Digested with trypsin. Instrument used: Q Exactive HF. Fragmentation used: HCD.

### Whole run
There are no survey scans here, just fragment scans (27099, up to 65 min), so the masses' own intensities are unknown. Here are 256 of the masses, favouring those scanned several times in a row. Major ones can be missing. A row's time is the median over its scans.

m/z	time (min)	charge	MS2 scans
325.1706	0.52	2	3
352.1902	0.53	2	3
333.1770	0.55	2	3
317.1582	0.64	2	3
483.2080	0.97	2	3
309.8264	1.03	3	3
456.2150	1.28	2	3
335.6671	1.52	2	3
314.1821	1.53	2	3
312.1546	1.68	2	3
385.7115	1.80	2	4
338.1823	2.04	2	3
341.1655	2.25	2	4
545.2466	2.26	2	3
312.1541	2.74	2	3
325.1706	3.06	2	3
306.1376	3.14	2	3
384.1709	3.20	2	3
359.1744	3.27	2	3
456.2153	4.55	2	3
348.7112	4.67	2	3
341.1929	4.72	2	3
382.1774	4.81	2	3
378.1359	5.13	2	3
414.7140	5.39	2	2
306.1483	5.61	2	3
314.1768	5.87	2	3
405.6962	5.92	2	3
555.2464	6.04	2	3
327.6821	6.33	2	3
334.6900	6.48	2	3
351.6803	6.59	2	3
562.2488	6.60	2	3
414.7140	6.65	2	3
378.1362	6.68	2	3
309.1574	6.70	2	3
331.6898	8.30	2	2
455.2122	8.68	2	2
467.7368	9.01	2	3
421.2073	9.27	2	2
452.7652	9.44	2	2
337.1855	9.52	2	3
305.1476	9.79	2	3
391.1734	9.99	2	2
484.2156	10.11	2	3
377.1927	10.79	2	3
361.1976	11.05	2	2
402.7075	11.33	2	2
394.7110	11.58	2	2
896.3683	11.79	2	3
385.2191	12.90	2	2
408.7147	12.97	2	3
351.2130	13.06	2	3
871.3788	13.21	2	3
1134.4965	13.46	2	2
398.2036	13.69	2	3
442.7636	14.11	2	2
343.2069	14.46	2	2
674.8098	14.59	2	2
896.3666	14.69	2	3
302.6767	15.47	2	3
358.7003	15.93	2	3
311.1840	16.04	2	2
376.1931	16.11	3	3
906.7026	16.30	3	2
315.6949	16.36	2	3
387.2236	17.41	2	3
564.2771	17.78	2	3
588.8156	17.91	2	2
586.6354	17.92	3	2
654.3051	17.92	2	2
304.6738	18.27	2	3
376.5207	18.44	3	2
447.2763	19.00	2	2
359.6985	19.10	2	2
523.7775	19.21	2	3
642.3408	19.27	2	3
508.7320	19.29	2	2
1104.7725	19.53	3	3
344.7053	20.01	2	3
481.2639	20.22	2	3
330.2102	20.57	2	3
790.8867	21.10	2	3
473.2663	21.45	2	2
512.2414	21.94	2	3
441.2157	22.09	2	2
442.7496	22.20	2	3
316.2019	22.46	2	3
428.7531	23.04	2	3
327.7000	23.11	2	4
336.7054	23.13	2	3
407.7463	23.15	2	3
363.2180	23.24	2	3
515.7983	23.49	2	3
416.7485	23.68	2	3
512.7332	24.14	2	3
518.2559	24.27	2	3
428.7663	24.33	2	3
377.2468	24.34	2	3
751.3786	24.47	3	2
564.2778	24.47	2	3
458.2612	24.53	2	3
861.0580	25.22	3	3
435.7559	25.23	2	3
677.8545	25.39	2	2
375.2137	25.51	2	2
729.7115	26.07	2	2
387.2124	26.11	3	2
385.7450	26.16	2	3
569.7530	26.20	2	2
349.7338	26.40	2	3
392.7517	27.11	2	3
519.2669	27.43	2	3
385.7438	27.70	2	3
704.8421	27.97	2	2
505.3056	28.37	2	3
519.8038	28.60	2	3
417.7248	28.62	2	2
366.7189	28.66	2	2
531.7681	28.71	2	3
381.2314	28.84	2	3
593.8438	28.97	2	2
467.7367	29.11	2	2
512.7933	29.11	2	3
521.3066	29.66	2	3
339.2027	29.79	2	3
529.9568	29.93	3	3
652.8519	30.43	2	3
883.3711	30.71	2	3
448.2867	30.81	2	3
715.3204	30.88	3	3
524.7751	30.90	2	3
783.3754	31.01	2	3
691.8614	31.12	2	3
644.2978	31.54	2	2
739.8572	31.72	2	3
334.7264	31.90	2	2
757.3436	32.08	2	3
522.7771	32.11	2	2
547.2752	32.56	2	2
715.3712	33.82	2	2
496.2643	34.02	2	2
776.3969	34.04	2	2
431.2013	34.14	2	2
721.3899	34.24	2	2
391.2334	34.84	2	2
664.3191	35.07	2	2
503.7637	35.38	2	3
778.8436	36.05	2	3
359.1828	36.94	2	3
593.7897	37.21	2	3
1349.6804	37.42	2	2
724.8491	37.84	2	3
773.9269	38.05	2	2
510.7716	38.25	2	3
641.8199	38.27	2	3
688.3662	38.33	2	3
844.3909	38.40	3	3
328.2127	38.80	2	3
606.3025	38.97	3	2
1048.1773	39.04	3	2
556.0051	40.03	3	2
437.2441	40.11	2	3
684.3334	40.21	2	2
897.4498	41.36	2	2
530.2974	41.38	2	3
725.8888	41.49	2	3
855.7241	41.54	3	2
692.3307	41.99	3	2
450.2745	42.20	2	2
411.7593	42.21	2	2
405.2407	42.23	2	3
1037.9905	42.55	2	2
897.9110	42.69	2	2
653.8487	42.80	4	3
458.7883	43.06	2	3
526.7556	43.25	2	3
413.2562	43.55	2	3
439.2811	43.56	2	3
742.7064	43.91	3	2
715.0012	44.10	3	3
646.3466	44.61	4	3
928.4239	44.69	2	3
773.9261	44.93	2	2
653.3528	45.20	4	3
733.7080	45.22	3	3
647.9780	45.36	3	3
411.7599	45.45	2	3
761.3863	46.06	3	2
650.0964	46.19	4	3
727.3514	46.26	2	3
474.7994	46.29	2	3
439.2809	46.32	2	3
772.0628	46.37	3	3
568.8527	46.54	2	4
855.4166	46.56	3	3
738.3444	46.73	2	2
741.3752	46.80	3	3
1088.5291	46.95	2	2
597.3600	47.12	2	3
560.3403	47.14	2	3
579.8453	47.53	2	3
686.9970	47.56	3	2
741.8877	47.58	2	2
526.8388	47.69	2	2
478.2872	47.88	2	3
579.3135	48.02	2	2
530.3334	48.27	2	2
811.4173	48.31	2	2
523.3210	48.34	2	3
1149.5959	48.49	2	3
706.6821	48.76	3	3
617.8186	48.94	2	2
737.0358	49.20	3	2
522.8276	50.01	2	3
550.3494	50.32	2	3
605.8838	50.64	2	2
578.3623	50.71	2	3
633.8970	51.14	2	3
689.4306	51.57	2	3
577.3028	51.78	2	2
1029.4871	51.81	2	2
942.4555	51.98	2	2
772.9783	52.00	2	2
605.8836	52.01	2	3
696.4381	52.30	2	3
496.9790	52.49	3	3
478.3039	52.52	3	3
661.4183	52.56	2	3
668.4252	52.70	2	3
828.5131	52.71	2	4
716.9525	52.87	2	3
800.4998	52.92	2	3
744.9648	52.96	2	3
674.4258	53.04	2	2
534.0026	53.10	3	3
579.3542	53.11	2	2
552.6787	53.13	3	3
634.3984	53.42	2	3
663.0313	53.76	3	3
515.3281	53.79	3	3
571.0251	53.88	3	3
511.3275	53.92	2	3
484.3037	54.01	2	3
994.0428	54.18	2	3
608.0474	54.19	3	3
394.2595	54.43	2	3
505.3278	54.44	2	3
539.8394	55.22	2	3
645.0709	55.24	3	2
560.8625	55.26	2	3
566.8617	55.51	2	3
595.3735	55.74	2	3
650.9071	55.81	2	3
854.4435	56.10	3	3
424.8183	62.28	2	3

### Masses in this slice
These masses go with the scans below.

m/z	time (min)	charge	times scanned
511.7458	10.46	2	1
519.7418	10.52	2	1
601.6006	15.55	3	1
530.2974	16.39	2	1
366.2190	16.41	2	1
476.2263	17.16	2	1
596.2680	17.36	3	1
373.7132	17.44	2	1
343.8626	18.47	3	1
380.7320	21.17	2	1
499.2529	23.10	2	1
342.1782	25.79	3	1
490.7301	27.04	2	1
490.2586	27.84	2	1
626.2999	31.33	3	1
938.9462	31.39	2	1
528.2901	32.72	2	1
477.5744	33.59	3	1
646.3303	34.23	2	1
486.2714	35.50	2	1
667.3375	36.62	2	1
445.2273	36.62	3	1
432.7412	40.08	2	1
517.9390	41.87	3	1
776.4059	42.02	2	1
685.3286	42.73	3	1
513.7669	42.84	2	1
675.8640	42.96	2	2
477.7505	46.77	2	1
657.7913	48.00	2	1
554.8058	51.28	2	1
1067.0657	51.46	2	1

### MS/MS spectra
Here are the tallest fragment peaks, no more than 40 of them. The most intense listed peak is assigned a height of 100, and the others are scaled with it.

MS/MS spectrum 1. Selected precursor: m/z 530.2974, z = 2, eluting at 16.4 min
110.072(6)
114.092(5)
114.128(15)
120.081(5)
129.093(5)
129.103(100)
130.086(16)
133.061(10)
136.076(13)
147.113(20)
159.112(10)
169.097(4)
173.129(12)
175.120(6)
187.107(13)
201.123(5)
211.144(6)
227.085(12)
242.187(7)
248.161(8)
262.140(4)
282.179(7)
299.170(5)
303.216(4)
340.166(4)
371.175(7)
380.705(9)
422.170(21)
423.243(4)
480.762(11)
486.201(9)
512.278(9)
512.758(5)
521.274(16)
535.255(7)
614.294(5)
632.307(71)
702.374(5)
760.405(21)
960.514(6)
Fragment annotation: 147.113 y1; 262.140 y2; 422.170 y3; 535.255 y4; 632.307 y5; 760.405 y6; 380.705 y6²⁺; 960.514 y8; 480.762 y8²⁺; 187.107 b2; 129.103 y1-H2O; 130.086 y1-NH3; 614.294 y5-H2O; 169.097 b2-H2O; 282.179 b3-H2O; 159.112 a2; 173.129 int SI-CO; 201.123 int SI; 211.144 int PI; 242.187 int IK; 371.175 int PIC(cam); 486.201 int PIC(cam)D
Sequence: VSIKPIC(cam)DK - 0.99

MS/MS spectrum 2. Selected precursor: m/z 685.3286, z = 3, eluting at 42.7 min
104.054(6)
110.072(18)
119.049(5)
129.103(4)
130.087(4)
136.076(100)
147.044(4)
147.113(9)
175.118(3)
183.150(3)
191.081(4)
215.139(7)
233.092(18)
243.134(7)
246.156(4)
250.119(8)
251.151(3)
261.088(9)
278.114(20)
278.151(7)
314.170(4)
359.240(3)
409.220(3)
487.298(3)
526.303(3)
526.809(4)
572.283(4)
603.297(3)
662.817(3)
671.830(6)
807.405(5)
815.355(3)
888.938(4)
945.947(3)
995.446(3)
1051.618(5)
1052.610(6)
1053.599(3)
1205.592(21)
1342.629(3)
Fragment annotation: 147.113 y1; 278.151 y2; 995.446 y8; 1205.592 y10; 603.297 y10²⁺; 1342.629 y11; 671.830 y11²⁺; 807.405 y14²⁺; 888.938 y15²⁺; 945.947 y16²⁺; 278.114 b2; 129.103 y1-H2O; 130.087 y1-NH3; 662.817 y11-H2O²⁺; 261.088 b2-NH3; 250.119 a2; 215.139 int TI; 243.134 int EL; 251.151 int IH; 409.220 int GTIH; 104.054 M immonium; 110.072 H immonium; 136.076 Y immonium
Sequence: YNYGTIHPINETMELMK - 0.99

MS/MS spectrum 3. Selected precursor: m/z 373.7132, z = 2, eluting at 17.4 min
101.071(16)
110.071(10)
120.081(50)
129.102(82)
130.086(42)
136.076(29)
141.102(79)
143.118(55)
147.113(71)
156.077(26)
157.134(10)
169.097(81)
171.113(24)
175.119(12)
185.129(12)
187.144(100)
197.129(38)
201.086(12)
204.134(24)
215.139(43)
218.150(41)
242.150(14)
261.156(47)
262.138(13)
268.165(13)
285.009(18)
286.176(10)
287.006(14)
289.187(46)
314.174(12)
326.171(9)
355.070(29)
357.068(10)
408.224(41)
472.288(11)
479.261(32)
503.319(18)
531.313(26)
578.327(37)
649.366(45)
Fragment annotation: 147.113 y1; 204.134 y2; 261.156 y3; 408.224 y4; 479.261 y5; 578.327 y6; 649.366 y7; 169.097 b2; 268.165 b3; 129.102 y1-H2O; 130.086 y1-NH3; 141.102 a2; 143.118 int AV-CO; 171.113 int AV; 242.150 int AVA; 120.081 F immonium
Sequence: PAVAFGGK - 0.99

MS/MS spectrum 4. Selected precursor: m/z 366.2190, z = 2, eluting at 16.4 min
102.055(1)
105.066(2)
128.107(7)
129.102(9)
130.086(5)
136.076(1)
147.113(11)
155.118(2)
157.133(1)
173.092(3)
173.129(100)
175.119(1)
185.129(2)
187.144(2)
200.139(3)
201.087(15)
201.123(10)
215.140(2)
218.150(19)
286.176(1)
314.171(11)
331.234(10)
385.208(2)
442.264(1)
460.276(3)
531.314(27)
Fragment annotation: 147.113 y1; 218.150 y2; 331.234 y3; 460.276 y4; 531.314 y5; 201.123 b2; 129.102 y1-H2O; 130.086 y1-NH3; 200.139 y2-H2O; 442.264 y4-H2O; 173.129 a2; 157.133 int IA-CO; 173.092 int AE-CO; 185.129 int IA; 201.087 int AE; 314.171 int IAE; 385.208 int AEIA; 102.055 E immonium
Sequence: SIAEIAK - 0.99

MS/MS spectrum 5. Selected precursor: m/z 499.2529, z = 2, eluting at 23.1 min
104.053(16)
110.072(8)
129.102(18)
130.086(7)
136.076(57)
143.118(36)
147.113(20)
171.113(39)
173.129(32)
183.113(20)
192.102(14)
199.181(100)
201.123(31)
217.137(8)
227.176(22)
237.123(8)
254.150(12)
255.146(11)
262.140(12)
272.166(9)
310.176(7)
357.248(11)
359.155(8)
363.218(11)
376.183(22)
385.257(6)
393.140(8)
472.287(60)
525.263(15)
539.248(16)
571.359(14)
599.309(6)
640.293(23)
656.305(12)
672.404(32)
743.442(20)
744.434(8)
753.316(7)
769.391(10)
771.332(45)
Fragment annotation: 147.113 y1; 262.140 y2; 376.183 y3; 539.248 y4; 640.293 y5; 771.332 y6; 227.176 b2; 129.102 y1-H2O; 130.086 y1-NH3; 359.155 y3-NH3; 753.316 y6-H2O; 199.181 a2; 393.140 int YND; 104.053 M immonium; 136.076 Y immonium
Sequence: LIMTYNDK - 0.99

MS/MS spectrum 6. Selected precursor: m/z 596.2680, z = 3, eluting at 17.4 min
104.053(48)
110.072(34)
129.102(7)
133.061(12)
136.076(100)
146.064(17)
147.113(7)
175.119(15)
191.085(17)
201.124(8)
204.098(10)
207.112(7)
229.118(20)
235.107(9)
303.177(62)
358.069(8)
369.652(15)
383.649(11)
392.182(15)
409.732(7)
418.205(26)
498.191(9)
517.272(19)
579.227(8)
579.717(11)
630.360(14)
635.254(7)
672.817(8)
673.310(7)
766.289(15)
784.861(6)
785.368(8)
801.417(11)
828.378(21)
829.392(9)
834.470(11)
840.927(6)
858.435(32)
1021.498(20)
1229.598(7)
Fragment annotation: 175.119 y1; 303.177 y3; 418.205 y4; 517.272 y5; 630.360 y6; 801.417 y8; 858.435 y9; 1021.498 y10; 1229.598 y12; 672.817 y13²⁺; 784.861 y15²⁺; 828.378 y16²⁺; 766.289 b7; 383.649 b7²⁺; 579.227 b11²⁺; 191.085 a2; 104.053 M immonium; 110.072 H immonium; 136.076 Y immonium; 785.368 y15²⁺ 13C
Sequence: MSSHDAHYGGNLVDGAR - 0.99

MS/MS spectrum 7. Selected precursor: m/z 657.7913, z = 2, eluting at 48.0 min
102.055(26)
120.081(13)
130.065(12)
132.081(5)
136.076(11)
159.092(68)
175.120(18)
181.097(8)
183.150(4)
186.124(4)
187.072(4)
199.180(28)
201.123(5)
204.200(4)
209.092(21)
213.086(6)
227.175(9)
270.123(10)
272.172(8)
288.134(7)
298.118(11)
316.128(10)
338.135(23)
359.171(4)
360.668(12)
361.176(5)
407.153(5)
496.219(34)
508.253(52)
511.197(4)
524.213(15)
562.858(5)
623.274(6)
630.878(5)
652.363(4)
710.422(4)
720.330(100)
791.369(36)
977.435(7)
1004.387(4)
Fragment annotation: 175.120 y1; 361.176 y3; 508.253 y4; 623.274 y5; 720.330 y6; 360.668 y6²⁺; 791.369 y7; 977.435 y8; 209.092 b2; 338.135 b3; 524.213 b4; 181.097 a2; 496.219 a4; 187.072 int GE; 213.086 int PD; 288.134 int EW-CO; 298.118 int EW-H2O; 316.128 int EW; 102.055 E immonium; 120.081 F immonium; 159.092 W immonium
Sequence: (pyro)-QPEWAPDFGER - 0.99

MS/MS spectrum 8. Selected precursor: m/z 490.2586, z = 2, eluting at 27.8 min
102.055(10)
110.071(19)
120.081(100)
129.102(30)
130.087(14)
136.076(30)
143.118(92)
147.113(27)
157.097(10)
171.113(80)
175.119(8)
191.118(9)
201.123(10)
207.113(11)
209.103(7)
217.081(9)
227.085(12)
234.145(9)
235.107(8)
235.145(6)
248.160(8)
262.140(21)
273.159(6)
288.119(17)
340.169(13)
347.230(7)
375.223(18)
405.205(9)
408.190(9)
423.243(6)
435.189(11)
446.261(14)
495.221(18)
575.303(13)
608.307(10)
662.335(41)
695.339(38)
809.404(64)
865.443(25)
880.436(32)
Fragment annotation: 147.113 y1; 262.140 y2; 375.223 y3; 446.261 y4; 575.303 y5; 662.335 y6; 809.404 y7; 405.205 y7²⁺; 880.436 y8; 171.113 b2; 129.102 y1-H2O; 130.087 y1-NH3; 143.118 a2; 207.113 int FS-CO; 217.081 int SE; 235.107 int FS; 288.119 int SEA; 435.189 int AFSE; 102.055 E immonium; 120.081 F immonium
Sequence: VAFSEALDK - 0.99

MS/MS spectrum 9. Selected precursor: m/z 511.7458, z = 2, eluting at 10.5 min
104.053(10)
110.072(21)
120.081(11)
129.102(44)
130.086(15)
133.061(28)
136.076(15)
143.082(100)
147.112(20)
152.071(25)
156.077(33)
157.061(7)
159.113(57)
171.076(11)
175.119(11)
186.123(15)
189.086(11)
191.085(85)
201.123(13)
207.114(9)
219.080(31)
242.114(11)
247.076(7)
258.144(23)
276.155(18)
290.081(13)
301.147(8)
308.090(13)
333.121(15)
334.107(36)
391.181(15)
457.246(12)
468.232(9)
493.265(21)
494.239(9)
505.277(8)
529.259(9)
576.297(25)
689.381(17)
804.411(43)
Fragment annotation: 147.112 y1; 276.155 y2; 391.181 y3; 576.297 y5; 689.381 y6; 804.411 y7; 468.232 y8²⁺; 219.080 b2; 334.107 b3; 129.102 y1-H2O; 130.086 y1-NH3; 258.144 y2-H2O; 191.085 a2; 104.053 M immonium
Sequence: SMDIGKDEK - 0.99

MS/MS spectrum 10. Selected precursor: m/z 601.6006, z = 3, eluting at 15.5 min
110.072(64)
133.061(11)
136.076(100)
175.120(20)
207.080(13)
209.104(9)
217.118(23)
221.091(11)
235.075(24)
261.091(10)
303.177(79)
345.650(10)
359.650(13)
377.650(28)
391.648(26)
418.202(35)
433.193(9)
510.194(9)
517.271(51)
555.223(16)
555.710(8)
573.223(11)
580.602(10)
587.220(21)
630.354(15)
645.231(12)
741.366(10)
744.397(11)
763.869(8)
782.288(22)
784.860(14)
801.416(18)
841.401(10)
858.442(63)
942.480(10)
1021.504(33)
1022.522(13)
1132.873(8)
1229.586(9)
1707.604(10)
Relative to scan 6, the neutral mass is about 16.00 Da heavier. The peaks in common include scan 6's y4, y5, y6, y8, y9, y10, y12 and y15²⁺. Moved by the same mass, divided by the ion's charge: scan 6's b7 to 782.288, b7²⁺ to 391.648, b11²⁺ to 587.220.
Fragment annotation: 175.120 y1; 303.177 y3; 418.202 y4; 517.271 y5; 630.354 y6; 744.397 y7; 801.416 y8; 858.442 y9; 1021.504 y10; 1229.586 y12; 784.860 y15²⁺; 235.075 b2; 645.231 b6; 782.288 b7; 391.648 b7²⁺; 587.220 b11²⁺; 510.194 b5-CH4SO; 207.080 a2; 209.104 int AH; 221.091 int YG; 110.072 H immonium; 136.076 Y immonium
Sequence: M(ox)SSHDAHYGGNLVDGAR - 0.99

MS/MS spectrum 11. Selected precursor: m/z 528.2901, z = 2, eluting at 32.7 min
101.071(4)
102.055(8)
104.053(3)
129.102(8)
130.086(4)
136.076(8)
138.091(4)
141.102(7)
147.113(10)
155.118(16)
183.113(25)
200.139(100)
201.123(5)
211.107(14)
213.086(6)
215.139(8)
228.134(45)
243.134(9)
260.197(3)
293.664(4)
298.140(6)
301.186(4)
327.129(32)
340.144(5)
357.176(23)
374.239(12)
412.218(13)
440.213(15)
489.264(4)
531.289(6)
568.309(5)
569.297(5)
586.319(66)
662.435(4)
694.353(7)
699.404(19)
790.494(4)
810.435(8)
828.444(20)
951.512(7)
Fragment annotation: 147.113 y1; 260.197 y2; 374.239 y3; 489.264 y4; 586.319 y5; 293.664 y5²⁺; 699.404 y6; 828.444 y7; 228.134 b2; 357.176 b3; 129.102 y1-H2O; 130.086 y1-NH3; 568.309 y5-H2O; 569.297 y5-NH3; 810.435 y7-H2O; 211.107 b2-NH3; 200.139 a2; 213.086 int PD; 215.139 int LE-CO; 243.134 int LE; 327.129 int PDN; 440.213 int IPDN; 102.055 E immonium
Sequence: NLEIPDNIK - 0.99

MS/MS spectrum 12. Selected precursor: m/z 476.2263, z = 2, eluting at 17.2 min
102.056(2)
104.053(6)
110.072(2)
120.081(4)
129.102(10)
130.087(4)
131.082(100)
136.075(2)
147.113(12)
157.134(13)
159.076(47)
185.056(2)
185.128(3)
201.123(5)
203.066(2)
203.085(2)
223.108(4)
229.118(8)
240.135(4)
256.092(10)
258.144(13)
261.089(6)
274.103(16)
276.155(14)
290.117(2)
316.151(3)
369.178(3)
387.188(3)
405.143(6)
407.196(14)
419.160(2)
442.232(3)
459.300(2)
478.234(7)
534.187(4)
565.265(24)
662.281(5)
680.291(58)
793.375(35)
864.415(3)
Fragment annotation: 147.113 y1; 276.155 y2; 407.196 y3; 478.234 y4; 565.265 y5; 680.291 y6; 793.375 y7; 864.415 y8; 159.076 b2; 387.188 b4; 129.102 y1-H2O; 130.087 y1-NH3; 258.144 y2-H2O; 662.281 y6-H2O; 369.178 b4-H2O; 131.082 a2; 157.134 int AI-CO; 185.056 int DS-H2O; 185.128 int AI; 201.123 int ID-CO; 203.066 int DS; 203.085 int AM; 229.118 int ID; 256.092 int DSA-H2O; 261.089 int ME; 274.103 int DSA; 290.117 int SAM; 316.151 int IDS; 405.143 int DSAM; 419.160 int SAME; 102.056 E immonium; 104.053 M immonium
Sequence: SAIDSAMEK - 0.99

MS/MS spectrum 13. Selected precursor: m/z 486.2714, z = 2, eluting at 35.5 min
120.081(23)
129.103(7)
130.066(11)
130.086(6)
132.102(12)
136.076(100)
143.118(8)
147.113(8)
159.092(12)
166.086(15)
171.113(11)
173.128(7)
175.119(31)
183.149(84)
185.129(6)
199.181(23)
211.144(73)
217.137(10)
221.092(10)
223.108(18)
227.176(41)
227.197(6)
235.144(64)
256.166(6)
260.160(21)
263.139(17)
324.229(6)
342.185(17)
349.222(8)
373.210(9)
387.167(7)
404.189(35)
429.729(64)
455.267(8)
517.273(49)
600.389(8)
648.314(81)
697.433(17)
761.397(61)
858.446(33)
Fragment annotation: 175.119 y1; 404.189 y4; 517.273 y5; 648.314 y6; 761.397 y7; 858.446 y8; 429.729 y8²⁺; 211.144 b2; 324.229 b3; 455.267 b4; 183.149 a2; 143.118 int LG-CO; 171.113 int LG; 342.185 int PLM
Sequence: IPLMLGGDR - 0.99

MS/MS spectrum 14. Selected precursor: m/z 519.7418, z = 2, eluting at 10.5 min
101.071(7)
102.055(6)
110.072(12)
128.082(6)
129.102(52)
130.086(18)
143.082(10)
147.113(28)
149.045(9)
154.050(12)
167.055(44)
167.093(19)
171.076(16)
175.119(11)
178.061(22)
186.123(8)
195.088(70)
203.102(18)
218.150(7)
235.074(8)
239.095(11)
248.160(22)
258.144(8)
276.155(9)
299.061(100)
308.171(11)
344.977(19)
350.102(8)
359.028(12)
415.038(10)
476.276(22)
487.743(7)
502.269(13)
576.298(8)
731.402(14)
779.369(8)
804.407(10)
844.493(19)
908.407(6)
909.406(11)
Relative to scan 9, the neutral mass is about 15.99 Da heavier. Recurring here: scan 9's y1, y2, y5 and y7. Moved by the same mass: scan 9's b2 to 235.074, b3 to 350.102.
Fragment annotation: 147.113 y1; 276.155 y2; 576.298 y5; 804.407 y7; 235.074 b2; 350.102 b3; 129.102 y1-H2O; 130.086 y1-NH3; 258.144 y2-H2O; 171.076 b2-CH4SO; 487.743 prec-CH4SO²⁺; 102.055 E immonium
Sequence: SM(ox)DIGKDEK - 0.90

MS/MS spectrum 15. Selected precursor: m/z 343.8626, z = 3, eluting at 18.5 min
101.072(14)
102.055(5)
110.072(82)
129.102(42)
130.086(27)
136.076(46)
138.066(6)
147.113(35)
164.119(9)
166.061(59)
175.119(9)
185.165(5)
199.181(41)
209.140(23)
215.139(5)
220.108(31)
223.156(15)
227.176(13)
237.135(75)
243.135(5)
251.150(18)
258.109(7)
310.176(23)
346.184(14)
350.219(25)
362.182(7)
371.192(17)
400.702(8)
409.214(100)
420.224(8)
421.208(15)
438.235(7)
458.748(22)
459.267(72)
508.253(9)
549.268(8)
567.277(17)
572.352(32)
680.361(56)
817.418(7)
Fragment annotation: 147.113 y1; 310.176 y2; 438.235 y3; 567.277 y4; 680.361 y5; 817.418 y6; 409.214 y6²⁺; 458.748 y7²⁺; 350.219 b3; 129.102 y1-H2O; 130.086 y1-NH3; 420.224 y3-H2O; 421.208 y3-NH3; 549.268 y4-H2O; 400.702 y6-NH3²⁺; 185.165 a2; 209.140 int VH-CO; 215.139 int LE-CO; 223.156 int HL-CO; 237.135 int VH; 243.135 int LE; 251.150 int HL; 258.109 int EQ; 371.192 int LEQ; 508.253 int HLEQ; 101.072 Q immonium; 102.055 E immonium; 110.072 H immonium; 136.076 Y immonium
Sequence: IVHLEQYK - 0.99

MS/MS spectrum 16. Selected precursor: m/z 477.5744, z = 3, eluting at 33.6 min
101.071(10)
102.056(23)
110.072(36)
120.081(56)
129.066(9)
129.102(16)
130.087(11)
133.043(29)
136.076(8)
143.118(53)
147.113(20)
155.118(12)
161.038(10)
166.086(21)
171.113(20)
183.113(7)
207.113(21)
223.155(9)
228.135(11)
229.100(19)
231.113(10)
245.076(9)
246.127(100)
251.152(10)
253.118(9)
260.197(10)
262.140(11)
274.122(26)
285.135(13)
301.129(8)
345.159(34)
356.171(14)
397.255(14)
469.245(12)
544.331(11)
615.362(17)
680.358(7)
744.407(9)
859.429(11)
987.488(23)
Fragment annotation: 147.113 y1; 260.197 y2; 397.255 y3; 615.362 y5; 744.407 y6; 859.429 y7; 987.488 y9; 274.122 b2; 345.159 b3; 129.102 y1-H2O; 130.087 y1-NH3; 133.043 a1; 246.127 a2; 101.071 int GA-CO; 129.066 int GA; 143.118 int AV-CO; 171.113 int AV; 223.155 int HI-CO; 228.135 int AVG; 245.076 int DE; 251.152 int HI; 285.135 int FH; 356.171 int AFH; 102.056 E immonium; 110.072 H immonium; 120.081 F immonium
Sequence: C(cam)LAVGADEAFHIK - 0.99

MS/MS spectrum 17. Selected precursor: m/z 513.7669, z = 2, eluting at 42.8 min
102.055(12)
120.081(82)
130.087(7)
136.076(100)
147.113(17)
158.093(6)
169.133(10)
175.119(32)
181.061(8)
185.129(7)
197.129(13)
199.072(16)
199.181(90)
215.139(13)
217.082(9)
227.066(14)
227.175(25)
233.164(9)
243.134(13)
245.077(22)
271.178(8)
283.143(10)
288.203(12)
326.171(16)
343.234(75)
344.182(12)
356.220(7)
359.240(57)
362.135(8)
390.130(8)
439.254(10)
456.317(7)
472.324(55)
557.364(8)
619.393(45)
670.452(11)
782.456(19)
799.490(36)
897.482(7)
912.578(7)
Fragment annotation: 175.119 y1; 288.203 y2; 359.240 y3; 472.324 y4; 619.393 y5; 782.456 y6; 897.482 y7; 245.077 b2; 158.093 y1-NH3; 271.178 y2-NH3; 227.066 b2-H2O; 390.130 b3-H2O; 102.055 a1; 217.082 a2; 185.129 int IA; 120.081 F immonium; 136.076 Y immonium
Sequence: EDYFIALR - 0.99
Likely co-fragmented peptide: IIEITIPVK, charge 2, m/z 513.33; its peaks: 147.113 y1; 227.175 b2; 343.234 y3; 356.220 b3; 456.317 y4; 557.364 y5; 670.452 y6; 799.490 y7; 912.578 y8

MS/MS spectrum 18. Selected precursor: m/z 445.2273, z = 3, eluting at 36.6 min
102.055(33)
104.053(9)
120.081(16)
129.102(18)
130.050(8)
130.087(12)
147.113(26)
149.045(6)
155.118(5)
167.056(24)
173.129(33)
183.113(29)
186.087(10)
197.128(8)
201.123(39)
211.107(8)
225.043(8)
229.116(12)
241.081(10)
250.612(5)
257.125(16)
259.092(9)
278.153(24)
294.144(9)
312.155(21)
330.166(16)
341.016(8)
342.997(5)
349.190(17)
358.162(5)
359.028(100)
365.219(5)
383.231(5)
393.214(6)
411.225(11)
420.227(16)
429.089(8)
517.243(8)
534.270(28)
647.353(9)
Fragment annotation: 147.113 y1; 278.153 y2; 349.190 y3; 420.227 y4; 534.270 y5; 647.353 y6; 229.116 b2; 330.166 b3; 129.102 y1-H2O; 130.087 y1-NH3; 517.243 y5-NH3; 211.107 b2-H2O; 312.155 b3-H2O; 411.225 b4-H2O; 102.055 a1; 201.123 a2; 186.087 int NA; 241.081 int EE-H2O; 257.125 int NAA; 259.092 int EE; 358.162 int VEE; 104.053 M immonium
Sequence: EVTVEEINAAMK - 0.99

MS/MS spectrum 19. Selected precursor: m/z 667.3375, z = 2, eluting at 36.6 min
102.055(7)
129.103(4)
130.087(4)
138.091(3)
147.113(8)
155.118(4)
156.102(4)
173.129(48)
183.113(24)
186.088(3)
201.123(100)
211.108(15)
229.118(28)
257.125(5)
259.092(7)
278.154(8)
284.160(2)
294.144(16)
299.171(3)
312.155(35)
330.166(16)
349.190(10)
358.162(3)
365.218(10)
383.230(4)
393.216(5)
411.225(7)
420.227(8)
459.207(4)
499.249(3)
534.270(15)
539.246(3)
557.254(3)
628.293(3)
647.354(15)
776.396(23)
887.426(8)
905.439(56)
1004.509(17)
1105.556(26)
The same neutral mass as scan 18, in a different charge state and at about the same time. Recurring here: scan 18's b2, b3, y1, y2, y3, y4, y5 and y6.
Fragment annotation: 147.113 y1; 278.154 y2; 349.190 y3; 420.227 y4; 534.270 y5; 647.354 y6; 776.396 y7; 905.439 y8; 1004.509 y9; 1105.556 y10; 229.118 b2; 330.166 b3; 129.103 y1-H2O; 130.087 y1-NH3; 887.426 y8-H2O; 211.108 b2-H2O; 312.155 b3-H2O; 411.225 b4-H2O; 102.055 a1; 201.123 a2; 186.088 int NA; 257.125 int NAA; 259.092 int EE; 299.171 int INA; 358.162 int VEE; 459.207 int TVEE
Sequence: EVTVEEINAAMK - 0.99

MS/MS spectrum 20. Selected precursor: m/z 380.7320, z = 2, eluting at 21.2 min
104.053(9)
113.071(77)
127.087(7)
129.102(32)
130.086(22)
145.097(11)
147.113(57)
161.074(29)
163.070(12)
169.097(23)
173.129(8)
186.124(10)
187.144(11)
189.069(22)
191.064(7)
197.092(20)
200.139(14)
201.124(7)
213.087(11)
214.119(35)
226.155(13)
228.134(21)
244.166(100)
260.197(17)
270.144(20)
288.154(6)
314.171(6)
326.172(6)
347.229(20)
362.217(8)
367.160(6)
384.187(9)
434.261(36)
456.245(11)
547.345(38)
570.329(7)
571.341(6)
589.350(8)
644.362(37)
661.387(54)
Fragment annotation: 147.113 y1; 260.197 y2; 347.229 y3; 434.261 y4; 547.345 y5; 661.387 y6; 214.119 b2; 129.102 y1-H2O; 130.086 y1-NH3; 644.362 y6-NH3; 197.092 b2-NH3; 186.124 a2; 173.129 int LS-CO; 200.139 int NL-CO; 201.124 int LS; 228.134 int NL; 270.144 int LSS-H2O; 288.154 int LSS
Sequence: VNLSSIK - 0.99

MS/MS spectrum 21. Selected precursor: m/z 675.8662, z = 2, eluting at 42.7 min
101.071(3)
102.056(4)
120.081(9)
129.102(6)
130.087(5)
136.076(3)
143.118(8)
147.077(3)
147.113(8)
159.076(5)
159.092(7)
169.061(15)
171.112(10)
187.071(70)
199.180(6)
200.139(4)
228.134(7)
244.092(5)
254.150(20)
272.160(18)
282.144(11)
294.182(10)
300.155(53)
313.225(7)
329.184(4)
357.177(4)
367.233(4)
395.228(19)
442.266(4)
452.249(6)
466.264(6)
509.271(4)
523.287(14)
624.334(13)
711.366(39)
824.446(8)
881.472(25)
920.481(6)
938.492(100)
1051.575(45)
Fragment annotation: 147.113 y1; 294.182 y2; 395.228 y3; 466.264 y4; 523.287 y5; 624.334 y6; 711.366 y7; 824.446 y8; 881.472 y9; 938.492 y10; 1051.575 y11; 187.071 b2; 300.155 b3; 129.102 y1-H2O; 130.087 y1-NH3; 920.481 y10-H2O; 169.061 b2-H2O; 282.144 b3-H2O; 452.249 b5-H2O; 509.271 b6-H2O; 102.056 a1; 159.076 a2; 272.160 a3; 143.118 int GI-CO; 171.112 int GI; 228.134 int LGG; 120.081 F immonium
Sequence: EGILGGISTGATFK - 0.99

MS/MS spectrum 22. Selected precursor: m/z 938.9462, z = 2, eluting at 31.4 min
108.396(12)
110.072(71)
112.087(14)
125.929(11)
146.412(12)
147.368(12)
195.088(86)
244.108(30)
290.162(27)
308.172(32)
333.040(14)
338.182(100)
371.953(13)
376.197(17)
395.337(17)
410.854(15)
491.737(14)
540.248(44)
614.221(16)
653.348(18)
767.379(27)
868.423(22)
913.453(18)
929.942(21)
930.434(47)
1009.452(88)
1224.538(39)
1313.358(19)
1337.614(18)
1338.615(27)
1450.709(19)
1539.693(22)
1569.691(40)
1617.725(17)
Fragment annotation: 338.182 y2; 540.248 y4; 1009.452 y9; 1224.538 y11; 1337.614 y12; 1569.691 y14; 195.088 b2; 308.172 b3; 653.348 b6; 767.379 b7; 868.423 b8; 1539.693 b15; 290.162 b3-H2O; 929.942 prec-H2O²⁺; 930.434 prec-NH3²⁺; 110.072 H immonium; 112.087 R-NH3 immonium; 1338.615 y12 13C
Sequence: HGITMLNTPGTVDSDYR - 0.99

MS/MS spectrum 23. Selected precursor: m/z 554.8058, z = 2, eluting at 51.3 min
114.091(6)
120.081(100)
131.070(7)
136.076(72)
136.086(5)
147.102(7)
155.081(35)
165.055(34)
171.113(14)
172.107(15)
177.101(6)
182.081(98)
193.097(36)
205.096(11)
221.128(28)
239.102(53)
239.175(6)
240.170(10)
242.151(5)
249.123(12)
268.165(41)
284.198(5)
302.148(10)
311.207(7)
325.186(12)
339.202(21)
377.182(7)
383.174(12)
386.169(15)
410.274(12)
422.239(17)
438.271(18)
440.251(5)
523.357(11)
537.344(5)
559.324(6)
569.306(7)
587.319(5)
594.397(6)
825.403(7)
Fragment annotation: 182.081 y1; 239.102 y2; 386.169 y3; 171.113 b2; 284.198 b3; 438.271 b5; 410.274 a5; 155.081 int PG; 177.101 int FG-CO; 205.096 int FG; 221.128 int TF-CO; 242.151 int GLA; 249.123 int TF; 268.165 int GLP; 325.186 int GLPG; 339.202 int PGLA; 377.182 int ATFG; 440.251 int PGLAT; 587.319 int PGLATF; 120.081 F immonium; 136.076 Y immonium
Sequence: LGLPGLATFGY - 0.99

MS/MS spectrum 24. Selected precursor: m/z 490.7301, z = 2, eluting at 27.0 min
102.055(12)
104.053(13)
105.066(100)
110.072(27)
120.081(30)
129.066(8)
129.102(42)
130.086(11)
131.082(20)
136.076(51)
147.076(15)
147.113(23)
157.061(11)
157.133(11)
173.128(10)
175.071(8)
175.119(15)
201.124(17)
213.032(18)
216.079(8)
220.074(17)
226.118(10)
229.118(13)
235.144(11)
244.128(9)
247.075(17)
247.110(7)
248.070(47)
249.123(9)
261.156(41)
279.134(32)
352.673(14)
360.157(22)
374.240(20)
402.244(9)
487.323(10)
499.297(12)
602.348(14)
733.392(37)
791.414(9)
Fragment annotation: 147.113 y1; 261.156 y2; 374.240 y3; 487.323 y4; 602.348 y5; 733.392 y6; 248.070 b2; 129.102 y1-H2O; 130.086 y1-NH3; 244.128 y2-NH3; 220.074 a2; 360.157 int MDI; 104.053 M immonium
Sequence: SC(cam)MDILNK - 0.99

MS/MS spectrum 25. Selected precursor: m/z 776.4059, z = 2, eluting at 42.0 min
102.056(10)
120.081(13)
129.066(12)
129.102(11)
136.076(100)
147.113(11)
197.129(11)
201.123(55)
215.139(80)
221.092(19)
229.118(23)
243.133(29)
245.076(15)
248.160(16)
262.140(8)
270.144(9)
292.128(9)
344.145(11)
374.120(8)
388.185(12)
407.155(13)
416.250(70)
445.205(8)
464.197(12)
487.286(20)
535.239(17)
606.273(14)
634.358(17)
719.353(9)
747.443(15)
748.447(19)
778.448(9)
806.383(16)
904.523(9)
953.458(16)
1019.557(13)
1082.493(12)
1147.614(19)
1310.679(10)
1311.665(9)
Fragment annotation: 147.113 y1; 248.160 y2; 416.250 y4; 487.286 y5; 634.358 y6; 747.443 y7; 243.133 b2; 129.102 y1-H2O; 388.185 b3-H2O; 445.205 b4-H2O; 102.056 a1; 215.139 a2; 129.066 int GA; 221.092 int YG; 270.144 int PAT; 292.128 int YGA; 407.155 int YGAD; 120.081 F immonium; 136.076 Y immonium
Sequence: EIYGADGVIFAPATK - 0.99

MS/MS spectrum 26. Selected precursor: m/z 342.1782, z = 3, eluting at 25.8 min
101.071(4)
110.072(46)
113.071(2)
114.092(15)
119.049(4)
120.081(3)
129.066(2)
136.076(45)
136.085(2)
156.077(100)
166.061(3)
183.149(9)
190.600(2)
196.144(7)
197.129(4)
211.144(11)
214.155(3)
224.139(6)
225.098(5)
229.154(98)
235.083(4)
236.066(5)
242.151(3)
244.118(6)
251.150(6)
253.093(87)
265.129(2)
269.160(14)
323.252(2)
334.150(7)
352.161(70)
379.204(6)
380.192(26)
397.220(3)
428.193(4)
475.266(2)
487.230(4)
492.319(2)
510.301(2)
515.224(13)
Fragment annotation: 156.077 y1; 269.160 y2; 397.220 y3; 510.301 y4; 253.093 b2; 352.161 b3; 515.224 b4; 251.150 y2-H2O; 380.192 y3-NH3; 190.600 y3-NH3²⁺; 235.083 b2-H2O; 334.150 b3-H2O; 225.098 a2; 487.230 a4; 214.155 int LQ-CO; 242.151 int LQ; 101.071 Q immonium; 110.072 H immonium; 136.076 Y immonium
Sequence: DHVYLQLH - 0.99

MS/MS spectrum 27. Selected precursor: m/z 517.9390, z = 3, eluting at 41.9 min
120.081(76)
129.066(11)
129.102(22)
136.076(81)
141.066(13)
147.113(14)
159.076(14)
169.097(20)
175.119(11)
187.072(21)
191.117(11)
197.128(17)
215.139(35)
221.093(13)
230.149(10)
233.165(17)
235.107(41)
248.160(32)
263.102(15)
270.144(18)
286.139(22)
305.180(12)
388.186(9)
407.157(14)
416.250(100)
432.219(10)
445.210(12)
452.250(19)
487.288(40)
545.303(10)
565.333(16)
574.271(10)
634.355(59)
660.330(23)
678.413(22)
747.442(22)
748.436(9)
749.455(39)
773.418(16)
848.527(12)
The same neutral mass as scan 25, in a different charge state and at about the same time. Recurring here: scan 25's y1, y2, y4, y5, y6 and y7.
Fragment annotation: 147.113 y1; 248.160 y2; 416.250 y4; 487.288 y5; 634.355 y6; 747.442 y7; 545.303 y11²⁺; 129.102 y1-H2O; 230.149 y2-H2O; 388.186 b3-H2O; 445.210 b4-H2O; 215.139 a2; 129.066 int GA; 169.097 int AP; 221.093 int YG; 270.144 int PAT; 407.157 int YGAD; 120.081 F immonium; 136.076 Y immonium
Sequence: EIYGADGVIFAPATK - 0.99
Likely co-fragmented peptide: ADVALIFGTK, charge 2, m/z 517.80; its peaks: 187.072 b2; 286.139 b3; 305.180 y3; 452.250 y4; 565.333 y5; 749.455 y7; 848.527 y8

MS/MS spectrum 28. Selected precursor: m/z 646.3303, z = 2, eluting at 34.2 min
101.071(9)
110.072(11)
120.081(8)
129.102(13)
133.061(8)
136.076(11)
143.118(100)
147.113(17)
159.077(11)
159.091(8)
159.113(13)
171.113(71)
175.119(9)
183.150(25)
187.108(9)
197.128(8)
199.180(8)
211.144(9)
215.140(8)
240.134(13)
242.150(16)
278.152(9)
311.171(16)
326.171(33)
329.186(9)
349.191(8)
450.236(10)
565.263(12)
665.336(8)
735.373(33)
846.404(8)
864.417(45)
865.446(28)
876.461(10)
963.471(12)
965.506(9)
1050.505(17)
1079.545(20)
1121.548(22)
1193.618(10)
Fragment annotation: 147.113 y1; 278.152 y2; 349.191 y3; 450.236 y4; 565.263 y5; 735.373 y7; 864.417 y8; 963.471 y9; 1050.505 y10; 1121.548 y11; 171.113 b2; 242.150 b3; 329.186 b4; 129.102 y1-H2O; 846.404 y8-H2O; 311.171 b4-H2O; 143.118 a2; 159.077 int AS; 159.113 int SV-CO; 187.108 int SV
Sequence: GIASVEGIDTAMK - 0.99

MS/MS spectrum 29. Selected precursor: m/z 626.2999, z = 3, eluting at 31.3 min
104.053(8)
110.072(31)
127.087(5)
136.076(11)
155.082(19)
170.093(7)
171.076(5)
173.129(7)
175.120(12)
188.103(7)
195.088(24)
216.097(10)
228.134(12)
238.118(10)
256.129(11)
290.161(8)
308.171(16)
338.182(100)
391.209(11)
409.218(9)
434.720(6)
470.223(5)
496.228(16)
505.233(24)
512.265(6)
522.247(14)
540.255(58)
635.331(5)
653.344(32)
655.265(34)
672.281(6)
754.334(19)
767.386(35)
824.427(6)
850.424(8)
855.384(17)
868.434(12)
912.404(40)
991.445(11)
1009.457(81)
Same neutral mass as scan 22, in a different charge state and at about the same time. Shared peaks include scan 22's b2, b3, b6, b7, b8, y2 and y9.
Fragment annotation: 175.120 y1; 338.182 y2; 655.265 y5; 754.334 y6; 855.384 y7; 912.404 y8; 1009.457 y9; 505.233 y9²⁺; 195.088 b2; 308.171 b3; 409.218 b4; 540.255 b5; 653.344 b6; 767.386 b7; 868.434 b8; 434.720 b8²⁺; 991.445 y9-H2O; 496.228 y9-H2O²⁺; 290.161 b3-H2O; 391.209 b4-H2O; 522.247 b5-H2O; 635.331 b6-H2O; 850.424 b8-H2O; 512.265 a5; 127.087 int PG-CO; 155.082 int PG; 188.103 int NT-CO; 216.097 int NT; 228.134 int LN; 238.118 int TPG-H2O; 256.129 int TPG; 470.223 int PGTVD; 104.053 M immonium; 110.072 H immonium; 136.076 Y immonium
Sequence: HGITMLNTPGTVDSDYR - 0.99

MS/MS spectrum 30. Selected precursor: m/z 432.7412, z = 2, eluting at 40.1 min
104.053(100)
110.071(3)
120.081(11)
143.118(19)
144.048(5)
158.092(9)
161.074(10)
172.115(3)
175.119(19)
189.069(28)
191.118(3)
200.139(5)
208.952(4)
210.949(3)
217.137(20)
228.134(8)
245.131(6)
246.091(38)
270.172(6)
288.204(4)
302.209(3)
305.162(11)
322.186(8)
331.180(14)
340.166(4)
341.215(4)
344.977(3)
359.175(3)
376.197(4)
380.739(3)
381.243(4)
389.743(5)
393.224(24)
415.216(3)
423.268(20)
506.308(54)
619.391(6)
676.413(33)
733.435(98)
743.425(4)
Fragment annotation: 175.119 y1; 322.186 y2; 393.224 y3; 506.308 y4; 619.391 y5; 676.413 y6; 733.435 y7; 189.069 b2; 246.091 b3; 359.175 b4; 158.092 y1-NH3; 305.162 y2-NH3; 376.197 y3-NH3; 161.074 a2; 331.180 a4; 228.134 int GGI; 341.215 int GGIL; 104.053 M immonium; 120.081 F immonium
Sequence: MGGILAFR - 0.99

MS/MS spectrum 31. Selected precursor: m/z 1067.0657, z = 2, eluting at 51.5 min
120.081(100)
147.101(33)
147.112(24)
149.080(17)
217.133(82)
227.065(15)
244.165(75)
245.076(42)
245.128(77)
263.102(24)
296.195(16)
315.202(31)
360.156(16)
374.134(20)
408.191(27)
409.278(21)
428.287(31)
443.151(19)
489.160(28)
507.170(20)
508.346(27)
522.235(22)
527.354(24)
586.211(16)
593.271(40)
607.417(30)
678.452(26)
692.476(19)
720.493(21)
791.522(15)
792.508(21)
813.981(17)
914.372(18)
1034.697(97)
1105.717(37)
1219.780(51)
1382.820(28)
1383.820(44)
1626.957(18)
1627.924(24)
Fragment annotation: 147.112 y1; 244.165 y2; 315.202 y3; 428.287 y4; 527.354 y5; 1034.697 y10; 1219.780 y12; 1382.820 y13; 1626.957 y15; 813.981 y15²⁺; 245.076 b2; 507.170 b4; 227.065 b2-H2O; 374.134 b3-H2O; 489.160 b4-H2O; 586.211 b5-H2O; 217.133 int PF-CO; 245.128 int PF; 263.102 int DF; 296.195 int PVV; 360.156 int FDP; 408.191 int PFY; 409.278 int PVVL; 508.346 int PVVLV; 522.235 int PFYN; 593.271 int PFYNA; 607.417 int PVVLVV; 120.081 F immonium; 1383.820 y13 13C
Sequence: EDFDPFYNAPVVLVVLAPK - 0.99

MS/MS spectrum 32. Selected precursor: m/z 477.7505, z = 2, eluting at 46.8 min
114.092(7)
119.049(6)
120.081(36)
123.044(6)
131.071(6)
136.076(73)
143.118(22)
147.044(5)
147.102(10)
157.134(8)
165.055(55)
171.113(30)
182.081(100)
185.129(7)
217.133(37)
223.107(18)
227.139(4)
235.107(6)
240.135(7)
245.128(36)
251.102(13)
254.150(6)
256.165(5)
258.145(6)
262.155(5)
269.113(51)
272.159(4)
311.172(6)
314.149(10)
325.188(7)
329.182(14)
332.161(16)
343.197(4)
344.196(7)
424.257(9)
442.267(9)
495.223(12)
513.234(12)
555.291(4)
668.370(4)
Fragment annotation: 182.081 y1; 269.113 y2; 513.234 y4; 171.113 b2; 442.267 b5; 251.102 y2-H2O; 495.223 y4-H2O; 424.257 b5-H2O; 668.370 b7-H2O; 143.118 a2; 157.134 int AI-CO; 185.129 int AI; 217.133 int PF-CO; 235.107 int FS; 245.128 int PF; 254.150 int IGT-H2O; 272.159 int IGT; 314.149 int PFS-H2O; 332.161 int PFS; 343.197 int AIGT; 120.081 F immonium; 136.076 Y immonium
Sequence: VAIGTPFSY - 0.99

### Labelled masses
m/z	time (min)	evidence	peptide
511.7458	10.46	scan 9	SMDIGKDEK
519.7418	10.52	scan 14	SM(ox)DIGKDEK
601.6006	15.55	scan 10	M(ox)SSHDAHYGGNLVDGAR
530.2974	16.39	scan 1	VSIKPIC(cam)DK
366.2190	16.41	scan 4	SIAEIAK
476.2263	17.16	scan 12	SAIDSAMEK
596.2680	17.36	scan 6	MSSHDAHYGGNLVDGAR
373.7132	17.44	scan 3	PAVAFGGK
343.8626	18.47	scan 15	IVHLEQYK
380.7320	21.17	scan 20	VNLSSIK
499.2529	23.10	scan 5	LIMTYNDK
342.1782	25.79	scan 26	DHVYLQLH
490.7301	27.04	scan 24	SC(cam)MDILNK
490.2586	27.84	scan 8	VAFSEALDK
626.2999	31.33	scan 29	HGITMLNTPGTVDSDYR
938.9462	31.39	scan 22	HGITMLNTPGTVDSDYR
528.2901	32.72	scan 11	NLEIPDNIK
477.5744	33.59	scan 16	C(cam)LAVGADEAFHIK
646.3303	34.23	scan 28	GIASVEGIDTAMK
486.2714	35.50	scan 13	IPLMLGGDR
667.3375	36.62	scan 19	EVTVEEINAAMK
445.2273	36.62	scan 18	EVTVEEINAAMK
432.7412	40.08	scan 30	MGGILAFR
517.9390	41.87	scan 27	EIYGADGVIFAPATK
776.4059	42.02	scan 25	EIYGADGVIFAPATK
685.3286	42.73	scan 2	YNYGTIHPINETMELMK
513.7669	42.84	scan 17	EDYFIALR
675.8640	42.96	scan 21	EGILGGISTGATFK
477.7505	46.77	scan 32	VAIGTPFSY
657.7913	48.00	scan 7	(pyro)-QPEWAPDFGER
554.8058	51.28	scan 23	LGLPGLATFGY
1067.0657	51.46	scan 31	EDFDPFYNAPVVLVVLAPK